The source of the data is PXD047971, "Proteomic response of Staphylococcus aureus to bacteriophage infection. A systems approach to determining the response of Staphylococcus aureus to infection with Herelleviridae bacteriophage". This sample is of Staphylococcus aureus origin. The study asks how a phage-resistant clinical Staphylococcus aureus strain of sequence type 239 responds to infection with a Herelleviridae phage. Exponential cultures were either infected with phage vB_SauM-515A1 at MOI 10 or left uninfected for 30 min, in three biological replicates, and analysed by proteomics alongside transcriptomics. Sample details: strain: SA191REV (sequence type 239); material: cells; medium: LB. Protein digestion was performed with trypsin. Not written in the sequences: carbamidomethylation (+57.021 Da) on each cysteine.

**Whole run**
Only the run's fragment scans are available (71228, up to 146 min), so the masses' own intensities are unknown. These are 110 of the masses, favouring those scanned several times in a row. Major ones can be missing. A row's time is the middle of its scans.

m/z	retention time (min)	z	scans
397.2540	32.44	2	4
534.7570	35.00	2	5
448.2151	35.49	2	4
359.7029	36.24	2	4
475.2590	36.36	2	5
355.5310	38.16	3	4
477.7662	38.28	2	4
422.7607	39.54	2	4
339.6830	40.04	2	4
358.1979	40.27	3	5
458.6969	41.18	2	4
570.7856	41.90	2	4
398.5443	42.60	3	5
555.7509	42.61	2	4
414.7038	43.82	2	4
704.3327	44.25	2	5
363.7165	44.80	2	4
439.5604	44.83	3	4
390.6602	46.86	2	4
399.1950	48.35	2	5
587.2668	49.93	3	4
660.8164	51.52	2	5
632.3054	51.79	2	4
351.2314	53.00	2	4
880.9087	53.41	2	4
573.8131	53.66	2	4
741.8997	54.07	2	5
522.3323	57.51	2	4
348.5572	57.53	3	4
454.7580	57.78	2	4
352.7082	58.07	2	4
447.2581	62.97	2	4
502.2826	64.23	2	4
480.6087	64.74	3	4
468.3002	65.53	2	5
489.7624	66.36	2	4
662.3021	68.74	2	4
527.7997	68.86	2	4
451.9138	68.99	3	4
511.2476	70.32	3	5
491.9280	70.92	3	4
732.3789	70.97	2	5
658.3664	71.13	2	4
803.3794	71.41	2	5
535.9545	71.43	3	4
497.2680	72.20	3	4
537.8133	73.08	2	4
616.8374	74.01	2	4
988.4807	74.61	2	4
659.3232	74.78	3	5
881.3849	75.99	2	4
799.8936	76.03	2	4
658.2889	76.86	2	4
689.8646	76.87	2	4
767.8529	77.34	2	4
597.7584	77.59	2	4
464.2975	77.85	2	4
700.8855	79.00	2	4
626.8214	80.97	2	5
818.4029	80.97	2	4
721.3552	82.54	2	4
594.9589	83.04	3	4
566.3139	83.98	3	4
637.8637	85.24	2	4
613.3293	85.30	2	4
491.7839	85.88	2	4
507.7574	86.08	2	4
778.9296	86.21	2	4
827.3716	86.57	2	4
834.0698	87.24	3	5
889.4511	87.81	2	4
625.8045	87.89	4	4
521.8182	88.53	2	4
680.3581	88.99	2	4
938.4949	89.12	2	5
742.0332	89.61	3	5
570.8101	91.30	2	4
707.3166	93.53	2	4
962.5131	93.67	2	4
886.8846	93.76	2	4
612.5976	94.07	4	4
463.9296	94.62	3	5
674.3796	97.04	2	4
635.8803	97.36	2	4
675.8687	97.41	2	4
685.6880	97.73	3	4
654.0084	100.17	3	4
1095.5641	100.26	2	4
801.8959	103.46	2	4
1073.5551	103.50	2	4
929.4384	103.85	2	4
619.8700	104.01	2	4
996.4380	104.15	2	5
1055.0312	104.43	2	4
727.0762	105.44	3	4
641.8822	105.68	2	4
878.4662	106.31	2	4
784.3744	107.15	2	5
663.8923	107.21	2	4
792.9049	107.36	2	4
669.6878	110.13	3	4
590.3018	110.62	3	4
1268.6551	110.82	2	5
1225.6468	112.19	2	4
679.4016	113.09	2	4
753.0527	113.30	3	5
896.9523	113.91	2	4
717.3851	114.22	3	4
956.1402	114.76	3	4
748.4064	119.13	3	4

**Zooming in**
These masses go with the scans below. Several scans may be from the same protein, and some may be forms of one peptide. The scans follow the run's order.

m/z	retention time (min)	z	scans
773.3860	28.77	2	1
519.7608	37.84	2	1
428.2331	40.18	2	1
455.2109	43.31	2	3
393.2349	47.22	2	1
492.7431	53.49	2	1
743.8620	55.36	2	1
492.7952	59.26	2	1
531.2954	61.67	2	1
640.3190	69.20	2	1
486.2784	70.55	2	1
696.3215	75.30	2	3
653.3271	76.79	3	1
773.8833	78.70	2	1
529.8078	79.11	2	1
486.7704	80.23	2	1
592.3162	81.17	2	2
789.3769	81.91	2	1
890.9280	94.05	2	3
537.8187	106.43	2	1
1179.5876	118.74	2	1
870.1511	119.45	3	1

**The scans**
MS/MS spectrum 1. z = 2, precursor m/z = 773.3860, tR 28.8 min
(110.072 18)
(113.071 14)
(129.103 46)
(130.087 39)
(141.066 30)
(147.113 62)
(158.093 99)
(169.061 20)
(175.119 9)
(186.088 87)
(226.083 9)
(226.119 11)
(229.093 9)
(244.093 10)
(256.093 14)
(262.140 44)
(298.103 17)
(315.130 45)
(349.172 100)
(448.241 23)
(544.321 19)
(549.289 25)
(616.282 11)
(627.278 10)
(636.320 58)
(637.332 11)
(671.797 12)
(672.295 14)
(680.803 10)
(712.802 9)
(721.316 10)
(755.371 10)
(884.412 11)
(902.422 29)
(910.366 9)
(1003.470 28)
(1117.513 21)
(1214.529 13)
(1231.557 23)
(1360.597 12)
Call: no confident match
Part of the spectrum fits: NAENNTEHSTVSDK, 2+, precursor 773.34. Ions: y1 147.113, b2 186.088, y2 262.140, b3 315.130, y3 349.172, y4 448.241, y5 549.289, y6 636.320, y8 902.422, b8 910.366, y9 1003.470, y10 1117.513, y11 1231.557, y12 1360.597

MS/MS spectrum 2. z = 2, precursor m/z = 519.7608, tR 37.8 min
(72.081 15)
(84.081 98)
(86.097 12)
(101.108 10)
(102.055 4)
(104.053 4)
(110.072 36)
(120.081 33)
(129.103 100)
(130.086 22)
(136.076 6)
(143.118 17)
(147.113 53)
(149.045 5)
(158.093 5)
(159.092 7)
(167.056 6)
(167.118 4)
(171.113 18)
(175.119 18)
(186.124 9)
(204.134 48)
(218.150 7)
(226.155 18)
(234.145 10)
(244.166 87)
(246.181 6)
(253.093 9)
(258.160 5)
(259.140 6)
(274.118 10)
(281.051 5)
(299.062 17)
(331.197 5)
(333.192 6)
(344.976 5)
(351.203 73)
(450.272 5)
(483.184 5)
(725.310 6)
Call: KMENFGSPK picked at isotope +1
Confidence: 60%
Identified fragments:
84.081	imm K-NH3
101.108	a1
102.055	imm E
104.053	imm M
120.081	imm F
129.103	y1-H2O
130.086	y1-NH3
147.113	y1
226.155	y2-H2O
244.166	y2
259.140	y5-H2O++
331.197	y3

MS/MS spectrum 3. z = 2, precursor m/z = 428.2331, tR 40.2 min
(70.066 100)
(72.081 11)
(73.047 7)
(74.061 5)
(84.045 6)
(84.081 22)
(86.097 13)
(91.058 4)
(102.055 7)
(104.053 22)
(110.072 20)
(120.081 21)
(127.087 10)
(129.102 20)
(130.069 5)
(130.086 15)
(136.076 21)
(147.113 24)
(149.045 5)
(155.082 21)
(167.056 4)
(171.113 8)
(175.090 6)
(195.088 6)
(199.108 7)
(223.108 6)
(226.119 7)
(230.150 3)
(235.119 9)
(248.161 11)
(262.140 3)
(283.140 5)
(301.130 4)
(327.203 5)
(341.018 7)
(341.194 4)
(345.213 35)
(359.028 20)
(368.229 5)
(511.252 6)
Call: PGAGLDPTK
Confidence: 99%
Identified fragments:
70.066	imm P
74.061	imm T
84.081	imm K-NH3
86.097	imm L/I
127.087	a2
129.102	y1-H2O
130.086	y1-NH3
147.113	y1
155.082	b2
171.113	GL internal
199.108	PT internal
226.119	b3
230.150	y2-H2O
248.161	y2
283.140	b4
327.203	y3-H2O
345.213	y3
511.252	b6

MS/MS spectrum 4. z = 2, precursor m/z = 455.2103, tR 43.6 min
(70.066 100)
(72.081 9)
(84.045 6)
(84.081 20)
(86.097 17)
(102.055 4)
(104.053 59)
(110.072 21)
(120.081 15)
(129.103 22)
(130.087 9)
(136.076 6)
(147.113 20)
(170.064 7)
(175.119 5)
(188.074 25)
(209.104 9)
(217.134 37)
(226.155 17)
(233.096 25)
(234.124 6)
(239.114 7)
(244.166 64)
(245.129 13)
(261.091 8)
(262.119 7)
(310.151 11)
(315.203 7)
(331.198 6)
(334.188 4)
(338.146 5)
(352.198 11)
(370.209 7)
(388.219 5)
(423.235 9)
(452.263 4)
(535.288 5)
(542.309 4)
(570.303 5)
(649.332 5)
Call: MENFGSPK
Confidence: 99%
Identified fragments:
70.066	imm P
84.045	imm E-H2O
84.081	imm K-NH3
102.055	imm E
104.053	imm M
120.081	imm F
129.103	y1-H2O
130.087	y1-NH3
147.113	y1
226.155	y2-H2O
233.096	a2
234.124	NF-CO internal
244.166	y2
261.091	b2
262.119	NF internal
331.198	y3
370.209	y4-H2O
388.219	y4
535.288	y5
649.332	y6

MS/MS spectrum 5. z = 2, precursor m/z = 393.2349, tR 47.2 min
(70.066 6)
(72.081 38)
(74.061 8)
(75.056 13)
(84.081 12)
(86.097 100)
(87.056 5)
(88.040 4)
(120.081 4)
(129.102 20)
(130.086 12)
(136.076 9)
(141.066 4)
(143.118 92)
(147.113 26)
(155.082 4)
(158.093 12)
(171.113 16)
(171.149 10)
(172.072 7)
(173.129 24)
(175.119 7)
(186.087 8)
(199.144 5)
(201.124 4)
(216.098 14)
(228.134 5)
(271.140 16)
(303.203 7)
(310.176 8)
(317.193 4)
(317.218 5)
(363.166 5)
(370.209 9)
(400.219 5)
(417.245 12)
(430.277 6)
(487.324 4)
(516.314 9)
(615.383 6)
Call: NAGILAAR
Confidence: 99%
Identified fragments:
86.097	imm L/I
87.056	a1
158.093	a2
175.119	y1
186.087	b2
317.193	y3
430.277	y4

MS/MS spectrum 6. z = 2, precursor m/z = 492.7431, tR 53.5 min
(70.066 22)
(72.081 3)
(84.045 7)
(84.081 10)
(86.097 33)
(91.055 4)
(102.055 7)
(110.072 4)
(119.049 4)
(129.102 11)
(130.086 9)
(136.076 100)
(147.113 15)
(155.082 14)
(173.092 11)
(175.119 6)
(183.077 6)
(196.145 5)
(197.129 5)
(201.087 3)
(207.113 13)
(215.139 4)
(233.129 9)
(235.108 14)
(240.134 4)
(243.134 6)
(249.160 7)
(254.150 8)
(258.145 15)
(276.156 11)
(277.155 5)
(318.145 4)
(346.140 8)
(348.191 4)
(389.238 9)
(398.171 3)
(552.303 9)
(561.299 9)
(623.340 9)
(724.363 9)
Call: YPYGDTLR
Confidence: 60%
Identified fragments:
70.066	imm P
86.097	imm L/I
136.076	imm Y
175.119	y1
197.129	TL-H2O internal
215.139	TL internal
233.129	a2
318.145	PYG internal
561.299	y5
724.363	y6

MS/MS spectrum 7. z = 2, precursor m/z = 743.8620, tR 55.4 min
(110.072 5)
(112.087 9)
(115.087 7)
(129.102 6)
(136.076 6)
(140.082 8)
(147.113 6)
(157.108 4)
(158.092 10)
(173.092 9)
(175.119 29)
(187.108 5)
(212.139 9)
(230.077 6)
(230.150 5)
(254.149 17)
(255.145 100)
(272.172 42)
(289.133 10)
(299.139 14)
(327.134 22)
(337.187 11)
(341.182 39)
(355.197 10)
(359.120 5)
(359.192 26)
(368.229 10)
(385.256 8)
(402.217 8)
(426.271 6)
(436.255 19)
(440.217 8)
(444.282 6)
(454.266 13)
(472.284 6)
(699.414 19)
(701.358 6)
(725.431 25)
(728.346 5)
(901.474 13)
Call: NDENITVNESVPR
Confidence: 99%
Identified fragments:
112.087	imm R-NH3
157.108	y1-H2O
158.092	y1-NH3
175.119	y1
230.077	b2
255.145	y2-NH3
272.172	y2
359.120	b3
701.358	y6
901.474	y8

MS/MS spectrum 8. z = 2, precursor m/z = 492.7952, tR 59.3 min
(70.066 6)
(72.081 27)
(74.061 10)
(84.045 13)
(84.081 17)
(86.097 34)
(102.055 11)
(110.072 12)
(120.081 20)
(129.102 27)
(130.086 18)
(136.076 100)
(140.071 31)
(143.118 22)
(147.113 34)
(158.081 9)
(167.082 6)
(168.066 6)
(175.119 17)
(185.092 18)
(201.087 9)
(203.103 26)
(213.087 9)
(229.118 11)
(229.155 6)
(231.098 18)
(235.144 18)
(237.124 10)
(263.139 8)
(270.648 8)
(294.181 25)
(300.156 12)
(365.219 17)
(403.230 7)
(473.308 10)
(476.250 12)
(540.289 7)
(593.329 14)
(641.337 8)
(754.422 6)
Call: GLNQVGLGVK
Confidence: 60%
Identified fragments:
72.081	imm V
84.045	imm Q-NH3
84.081	imm K-NH3
86.097	imm L/I
129.102	y1-H2O
130.086	y1-NH3
143.118	a2
147.113	y1
229.155	y2-NH3
473.308	y5

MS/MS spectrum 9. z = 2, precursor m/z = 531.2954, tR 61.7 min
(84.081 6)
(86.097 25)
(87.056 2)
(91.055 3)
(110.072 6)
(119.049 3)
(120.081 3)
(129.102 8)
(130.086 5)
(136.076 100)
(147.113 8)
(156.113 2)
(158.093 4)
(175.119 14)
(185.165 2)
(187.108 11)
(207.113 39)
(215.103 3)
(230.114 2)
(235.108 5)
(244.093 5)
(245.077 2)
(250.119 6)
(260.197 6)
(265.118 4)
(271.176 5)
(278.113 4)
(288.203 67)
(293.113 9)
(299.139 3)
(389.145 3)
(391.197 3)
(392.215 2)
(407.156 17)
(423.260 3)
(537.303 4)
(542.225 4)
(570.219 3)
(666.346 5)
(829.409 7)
Call: DVITQISASK
Confidence: 90%
Identified fragments:
84.081	imm K-NH3
86.097	imm L/I
129.102	y1-H2O
130.086	y1-NH3
147.113	y1
187.108	a2
215.103	b2
392.215	y4

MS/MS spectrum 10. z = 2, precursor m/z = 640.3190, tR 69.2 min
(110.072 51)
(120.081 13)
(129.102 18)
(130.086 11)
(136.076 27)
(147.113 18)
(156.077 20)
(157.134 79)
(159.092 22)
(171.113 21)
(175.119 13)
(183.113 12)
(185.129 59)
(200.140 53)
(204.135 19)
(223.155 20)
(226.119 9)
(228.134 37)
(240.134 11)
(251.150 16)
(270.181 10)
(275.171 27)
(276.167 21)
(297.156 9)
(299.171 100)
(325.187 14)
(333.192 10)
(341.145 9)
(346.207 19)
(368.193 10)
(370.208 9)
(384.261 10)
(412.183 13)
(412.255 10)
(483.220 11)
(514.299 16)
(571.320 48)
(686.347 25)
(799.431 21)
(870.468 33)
Call: VAVIMGSSSDWK
Confidence: 99%
Identified fragments:
129.102	y1-H2O
130.086	y1-NH3
147.113	y1
159.092	imm W
171.113	b2
270.181	b3
333.192	y2

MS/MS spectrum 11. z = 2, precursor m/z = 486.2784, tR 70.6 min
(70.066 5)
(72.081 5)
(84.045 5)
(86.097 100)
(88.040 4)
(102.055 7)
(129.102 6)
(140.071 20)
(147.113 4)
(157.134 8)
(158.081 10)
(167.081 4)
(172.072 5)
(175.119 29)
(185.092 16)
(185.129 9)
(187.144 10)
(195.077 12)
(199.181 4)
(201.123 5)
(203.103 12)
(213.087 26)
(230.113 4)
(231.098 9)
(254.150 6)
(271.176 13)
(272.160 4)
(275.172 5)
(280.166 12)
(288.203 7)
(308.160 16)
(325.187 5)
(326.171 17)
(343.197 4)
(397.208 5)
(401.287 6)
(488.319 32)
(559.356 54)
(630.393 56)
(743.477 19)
Call: NGDILALAGK
Confidence: 80%
Not ruled out: NGDILAIAGK (10%)
Identified fragments for the leading candidate:
86.097	imm L/I
88.040	imm D
129.102	y1-H2O
147.113	y1
172.072	b2
275.172	y3

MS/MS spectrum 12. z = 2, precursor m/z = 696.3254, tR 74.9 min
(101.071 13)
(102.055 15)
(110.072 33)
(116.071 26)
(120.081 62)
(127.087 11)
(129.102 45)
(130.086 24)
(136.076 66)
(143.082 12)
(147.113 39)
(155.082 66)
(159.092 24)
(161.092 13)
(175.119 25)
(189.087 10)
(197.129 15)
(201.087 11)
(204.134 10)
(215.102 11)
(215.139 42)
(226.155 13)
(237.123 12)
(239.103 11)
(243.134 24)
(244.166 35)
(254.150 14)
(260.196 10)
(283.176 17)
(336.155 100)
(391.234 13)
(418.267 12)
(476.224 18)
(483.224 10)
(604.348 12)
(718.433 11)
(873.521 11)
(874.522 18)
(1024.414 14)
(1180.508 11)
Call: LPGVNTSMDWDR picked at isotope +1
Confidence: 40%
Not ruled out: LPGVNTAM(ox)DWDR picked at isotope +1 (20%); IEEDYTSYFPK (10%)
Identified fragments for the leading candidate:
159.092	imm W
175.119	y1
476.224	y3
1024.414	y8
1180.508	y10

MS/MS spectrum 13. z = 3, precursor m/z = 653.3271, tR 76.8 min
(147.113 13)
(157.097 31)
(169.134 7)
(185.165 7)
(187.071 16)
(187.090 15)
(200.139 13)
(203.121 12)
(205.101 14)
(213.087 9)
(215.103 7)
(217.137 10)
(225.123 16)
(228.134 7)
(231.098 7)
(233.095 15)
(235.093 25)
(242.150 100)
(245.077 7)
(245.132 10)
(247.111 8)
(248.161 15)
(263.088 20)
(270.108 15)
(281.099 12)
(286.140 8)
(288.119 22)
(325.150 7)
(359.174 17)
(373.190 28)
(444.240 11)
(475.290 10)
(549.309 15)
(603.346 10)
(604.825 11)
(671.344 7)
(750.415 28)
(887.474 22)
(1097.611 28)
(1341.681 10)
Call: VGETMVDEPLHFQGGLTK
Confidence: 99%
Identified fragments:
147.113	y1
157.097	b2
228.134	GGL internal
248.161	y2
270.108	GET-H2O internal
286.140	b3
288.119	GET internal
444.240	y8++
475.290	y5
549.309	y10++
603.346	y6
604.825	y11-H2O++
671.344	y12++
750.415	y7
887.474	y8
1097.611	y10
1341.681	y12

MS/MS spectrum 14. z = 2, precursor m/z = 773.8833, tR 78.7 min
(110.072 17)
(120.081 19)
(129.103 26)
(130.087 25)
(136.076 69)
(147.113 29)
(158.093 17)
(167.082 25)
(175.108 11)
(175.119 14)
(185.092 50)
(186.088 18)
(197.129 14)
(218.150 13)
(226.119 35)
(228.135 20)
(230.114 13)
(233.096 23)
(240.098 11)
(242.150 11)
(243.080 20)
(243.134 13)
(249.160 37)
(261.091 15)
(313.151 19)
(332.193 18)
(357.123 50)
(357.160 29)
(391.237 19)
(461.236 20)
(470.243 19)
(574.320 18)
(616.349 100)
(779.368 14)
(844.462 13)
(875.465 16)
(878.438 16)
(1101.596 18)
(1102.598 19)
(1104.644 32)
Call: EMNAGTVLDPQMIK
Confidence: 90%
Identified fragments:
129.103	y1-H2O
130.087	y1-NH3
147.113	y1
230.114	AGT internal
233.096	a2
243.080	b2-H2O
261.091	b2
357.123	b3-H2O
357.160	PQM internal
391.237	y3
470.243	PQMI internal
616.349	y5
844.462	y7
1101.596	y10
1102.598	y10 13C

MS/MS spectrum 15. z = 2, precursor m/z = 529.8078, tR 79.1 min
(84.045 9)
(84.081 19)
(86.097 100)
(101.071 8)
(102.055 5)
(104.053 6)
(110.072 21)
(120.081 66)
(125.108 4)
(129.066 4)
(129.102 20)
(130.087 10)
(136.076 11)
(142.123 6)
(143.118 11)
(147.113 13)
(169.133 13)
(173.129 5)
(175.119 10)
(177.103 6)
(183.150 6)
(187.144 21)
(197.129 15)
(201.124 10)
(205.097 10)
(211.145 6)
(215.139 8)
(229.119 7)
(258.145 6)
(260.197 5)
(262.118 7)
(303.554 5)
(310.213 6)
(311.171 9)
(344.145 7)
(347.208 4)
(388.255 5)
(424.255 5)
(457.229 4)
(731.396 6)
Call: LTIDIDLQK
Confidence: 99%
Identified fragments:
84.045	imm Q-NH3
84.081	imm K-NH3
86.097	imm L/I
101.071	imm Q
129.102	y1-H2O
130.087	y1-NH3
147.113	y1
187.144	a2
197.129	b2-H2O
215.139	b2
258.145	y2-NH3
310.213	b3-H2O
344.145	DID internal
388.255	y3
457.229	IDID internal
731.396	y6

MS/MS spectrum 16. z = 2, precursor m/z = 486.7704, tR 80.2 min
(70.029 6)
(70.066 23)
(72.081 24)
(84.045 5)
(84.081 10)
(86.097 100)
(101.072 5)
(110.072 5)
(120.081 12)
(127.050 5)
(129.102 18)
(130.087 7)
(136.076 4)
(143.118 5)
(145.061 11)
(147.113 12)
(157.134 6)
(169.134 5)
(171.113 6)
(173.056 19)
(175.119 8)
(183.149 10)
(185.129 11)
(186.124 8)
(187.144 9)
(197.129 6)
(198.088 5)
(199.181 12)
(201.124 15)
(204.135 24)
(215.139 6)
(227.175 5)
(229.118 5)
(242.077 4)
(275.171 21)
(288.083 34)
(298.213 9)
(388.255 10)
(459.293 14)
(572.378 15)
Call: N(deam)GDILALAGK
Confidence: 90%
Not ruled out: N(deam)GDILAIAGK (5%)
Identified fragments for the leading candidate:
84.081	imm K-NH3
86.097	imm L/I
129.102	y1-H2O
130.087	y1-NH3
145.061	a2
147.113	y1
157.134	LA-CO internal
173.056	b2
185.129	LA internal
186.124	y2-H2O
199.181	IL-CO internal
201.124	DI-CO internal
204.135	y2
227.175	IL internal
229.118	DI internal
275.171	y3
288.083	b3
298.213	ILA internal
388.255	y4
459.293	y5
572.378	y6

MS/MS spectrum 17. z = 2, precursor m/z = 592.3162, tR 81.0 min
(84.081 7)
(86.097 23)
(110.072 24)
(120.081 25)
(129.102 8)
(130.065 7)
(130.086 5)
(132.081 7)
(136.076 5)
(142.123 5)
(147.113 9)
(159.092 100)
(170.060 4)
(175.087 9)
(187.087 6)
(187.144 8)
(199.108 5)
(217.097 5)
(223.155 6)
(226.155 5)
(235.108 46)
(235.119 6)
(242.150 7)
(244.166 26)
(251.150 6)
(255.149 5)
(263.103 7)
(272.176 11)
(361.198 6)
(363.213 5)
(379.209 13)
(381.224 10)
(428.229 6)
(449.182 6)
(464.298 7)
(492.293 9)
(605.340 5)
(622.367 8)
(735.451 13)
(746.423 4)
Call: DFWIQLHPK
Confidence: 99%
Identified fragments:
84.081	imm K-NH3
86.097	imm L/I
110.072	imm H
120.081	imm F
129.102	y1-H2O
130.086	y1-NH3
147.113	y1
159.092	imm W
223.155	LH-CO internal
226.155	y2-H2O
235.108	a2
235.119	HP internal
242.150	IQ internal
244.166	y2
251.150	LH internal
263.103	b2
363.213	y3-H2O
379.209	QLH internal
381.224	y3
428.229	WIQ internal
449.182	b3
492.293	IQLH internal
605.340	y5-NH3
622.367	y5
735.451	y6

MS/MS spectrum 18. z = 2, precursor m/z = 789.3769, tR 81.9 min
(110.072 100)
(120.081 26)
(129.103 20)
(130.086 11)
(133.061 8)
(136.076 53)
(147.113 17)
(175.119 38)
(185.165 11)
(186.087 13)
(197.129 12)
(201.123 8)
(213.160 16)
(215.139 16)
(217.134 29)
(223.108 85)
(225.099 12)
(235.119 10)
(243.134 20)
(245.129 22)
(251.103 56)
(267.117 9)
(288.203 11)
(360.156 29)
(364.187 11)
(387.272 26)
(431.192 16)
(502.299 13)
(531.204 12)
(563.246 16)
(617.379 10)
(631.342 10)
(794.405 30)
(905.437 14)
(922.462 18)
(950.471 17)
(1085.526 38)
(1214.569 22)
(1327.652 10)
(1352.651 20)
Call: SYLEYQYEDVLR
Confidence: 99%
Identified fragments:
136.076	imm Y
175.119	y1
185.165	VL-CO internal
213.160	VL internal
215.139	LE-CO internal
223.108	a2
243.134	LE internal
251.103	b2
288.203	y2
364.187	b3
387.272	y3
502.299	y4
631.342	y5
794.405	y6
905.437	y7-NH3
922.462	y7
1085.526	y8
1214.569	y9
1327.652	y10

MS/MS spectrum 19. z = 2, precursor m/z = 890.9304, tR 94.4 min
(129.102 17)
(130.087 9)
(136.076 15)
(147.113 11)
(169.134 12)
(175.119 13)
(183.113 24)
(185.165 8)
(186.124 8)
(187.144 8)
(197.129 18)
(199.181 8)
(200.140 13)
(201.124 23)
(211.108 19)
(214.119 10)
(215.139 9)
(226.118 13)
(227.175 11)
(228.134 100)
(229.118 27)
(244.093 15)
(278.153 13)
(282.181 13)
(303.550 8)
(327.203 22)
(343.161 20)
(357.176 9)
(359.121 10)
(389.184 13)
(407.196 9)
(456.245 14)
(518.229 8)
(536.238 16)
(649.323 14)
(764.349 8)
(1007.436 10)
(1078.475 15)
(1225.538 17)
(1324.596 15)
Call: unidentified

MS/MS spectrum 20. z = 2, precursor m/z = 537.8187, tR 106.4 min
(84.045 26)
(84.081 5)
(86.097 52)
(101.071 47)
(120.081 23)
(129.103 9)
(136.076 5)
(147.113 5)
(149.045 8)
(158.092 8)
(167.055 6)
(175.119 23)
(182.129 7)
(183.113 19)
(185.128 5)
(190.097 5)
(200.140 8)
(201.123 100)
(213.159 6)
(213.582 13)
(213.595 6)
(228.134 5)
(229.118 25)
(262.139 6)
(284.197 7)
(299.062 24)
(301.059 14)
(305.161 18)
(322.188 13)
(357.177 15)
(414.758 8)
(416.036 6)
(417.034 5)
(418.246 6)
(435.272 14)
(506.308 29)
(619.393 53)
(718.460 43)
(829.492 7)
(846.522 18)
Call: DLQVLAIFR
Confidence: 99%
Identified fragments:
84.045	imm Q-NH3
86.097	imm L/I
101.071	imm Q
120.081	imm F
158.092	y1-NH3
175.119	y1
185.128	LA internal
200.140	QV-CO internal
201.123	a2
213.159	VL internal
228.134	QV internal
229.118	b2
284.197	VLA internal
305.161	y2-NH3
322.188	y2
357.177	b3
418.246	y3-NH3
435.272	y3
506.308	y4
619.393	y5
718.460	y6
829.492	y7-NH3
846.522	y7

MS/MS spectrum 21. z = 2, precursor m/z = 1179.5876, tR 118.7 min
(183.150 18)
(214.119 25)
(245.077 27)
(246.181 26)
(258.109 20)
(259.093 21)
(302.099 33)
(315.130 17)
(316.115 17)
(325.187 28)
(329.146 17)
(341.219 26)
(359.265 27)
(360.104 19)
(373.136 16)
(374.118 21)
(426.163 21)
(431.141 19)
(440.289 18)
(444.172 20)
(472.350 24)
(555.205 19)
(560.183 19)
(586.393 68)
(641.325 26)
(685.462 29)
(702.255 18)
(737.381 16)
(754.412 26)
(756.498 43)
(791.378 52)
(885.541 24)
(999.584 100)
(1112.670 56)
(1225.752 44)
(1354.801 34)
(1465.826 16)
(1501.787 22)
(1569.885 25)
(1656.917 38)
Call: AAADDEESSQELINEAVNLLVK
Confidence: 99%
Identified fragments:
214.119	b3
245.077	DE internal
246.181	y2
258.109	QE internal
259.093	EE internal
302.099	ADD internal
315.130	NEA internal
329.146	b4
341.219	LIN internal
359.265	y3
360.104	DDE internal
373.136	AADD internal
374.118	DEE internal
426.163	b5-H2O
431.141	ADDE internal
440.289	VNLL internal
444.172	b5
472.350	y4
555.205	b6-H2O
586.393	y5
685.462	y6
702.255	b7
756.498	y7
885.541	y8
999.584	y9
1112.670	y10
1225.752	y11
1354.801	y12
1465.826	y13-NH3
1569.885	y14
1656.917	y15

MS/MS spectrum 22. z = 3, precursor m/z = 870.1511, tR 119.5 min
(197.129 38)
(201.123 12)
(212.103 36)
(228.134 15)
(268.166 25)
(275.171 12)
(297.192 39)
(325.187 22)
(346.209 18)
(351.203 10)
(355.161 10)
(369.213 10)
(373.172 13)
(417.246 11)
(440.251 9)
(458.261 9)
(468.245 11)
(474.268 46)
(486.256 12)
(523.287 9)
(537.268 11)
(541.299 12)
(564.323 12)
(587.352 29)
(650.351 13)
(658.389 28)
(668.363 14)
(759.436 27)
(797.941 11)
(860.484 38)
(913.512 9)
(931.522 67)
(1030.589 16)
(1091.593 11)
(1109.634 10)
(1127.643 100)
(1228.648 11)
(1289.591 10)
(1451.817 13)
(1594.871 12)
Call: GLDSLLSIVQMPGGIPVATTAIGAAGAK
Confidence: 50%
Not ruled out: GIDSLLSIVQMPGGIPVATTAIGAAGAK (50%)
Identified fragments for the leading candidate:
197.129	PV internal
201.123	y2-NH3
212.103	PGG internal
228.134	VQ internal
268.166	GIP internal
275.171	y3
325.187	PGGI internal
346.209	y4
355.161	b4-H2O
369.213	PVAT internal
373.172	b4
417.246	y5
458.261	a5
468.245	b5-H2O
474.268	y6
486.256	b5
541.299	PVATTA internal
564.323	y13++
587.352	y7
658.389	y8
668.363	b7-H2O
759.436	y9
860.484	y10
913.512	y11-H2O
931.522	y11
1030.589	y12
1109.634	y13-H2O
1127.643	y13
1451.817	y17

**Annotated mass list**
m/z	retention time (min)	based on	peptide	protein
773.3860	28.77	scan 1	unknown	-
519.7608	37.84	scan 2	KMENFGSPK picked at isotope +1 (uncertain)	Cation:dicarboxylase symporter family transporter (A0A6G4Q1M7), if the peptide is right
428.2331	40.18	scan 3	PGAGLDPTK	Cation:dicarboxylase symporter family transporter (A0A6G4Q1M7)
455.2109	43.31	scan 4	MENFGSPK	Cation:dicarboxylase symporter family transporter (A0A6G4Q1M7)
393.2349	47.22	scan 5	NAGILAAR	purE
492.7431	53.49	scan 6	YPYGDTLR (uncertain)	pbp3, if the peptide is right
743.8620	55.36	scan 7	NDENITVNESVPR	pbp3
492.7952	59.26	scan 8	GLNQVGLGVK (uncertain)	pbp3, if the peptide is right
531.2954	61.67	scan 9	DVITQISASK	Persulfide-sensing transcriptional repressor CstR (Q9S0M7)
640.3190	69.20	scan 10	VAVIMGSSSDWK	purE
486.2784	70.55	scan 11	NGDILALAGK (I or L uncertain)	pbp3
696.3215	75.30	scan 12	LPGVNTSMDWDR picked at isotope +1 (only a guess)	pbp3, if the peptide is right
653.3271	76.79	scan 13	VGETMVDEPLHFQGGLTK	pbp3
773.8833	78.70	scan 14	EMNAGTVLDPQMIK	pbp3
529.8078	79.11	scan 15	LTIDIDLQK	pbp3
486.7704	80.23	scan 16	N(deam)GDILALAGK	pbp3
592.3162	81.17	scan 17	DFWIQLHPK	pbp3
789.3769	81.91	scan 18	SYLEYQYEDVLR	pbp3
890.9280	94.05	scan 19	unknown	-
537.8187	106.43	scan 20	DLQVLAIFR	pbp3
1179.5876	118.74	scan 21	AAADDEESSQELINEAVNLLVK	Persulfide-sensing transcriptional repressor CstR (Q9S0M7)
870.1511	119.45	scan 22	GLDSLLSIVQMPGGIPVATTAIGAAGAK (I or L uncertain)	purE

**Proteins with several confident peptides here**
- Scans 3 and 4: 2 peptides of Cation:dicarboxylase symporter family transporter (G0Y27_03935, A0A6G4Q1M7). These scans cover residues 105-113 and 289-296 of its 425 residues. Scan 2 may belong here too.
- Scans 5, 10 and 22: 3 peptides of N5-carboxyaminoimidazole ribonucleotide mutase (purE, A0A0U1MHV3). These scans cover residues 3-14 and 93-128 of its 160 residues.
- Scans 7, 11, 13, 14, 15, 16, 17, 18 and 20: 8 peptides of Penicillin binding protein 3 (pbp3, A0A218M249). These scans cover residues 57-69, 127-135, 178-200, 274-285, 318-326, 359-368 and 410-427 of its 691 residues. Scans 6, 8 and 12 may belong here too.
- Scans 9 and 21: 2 peptides of Persulfide-sensing transcriptional repressor CstR (Q9S0M7). These scans cover residues 35-44 and 65-86 of its 88 residues.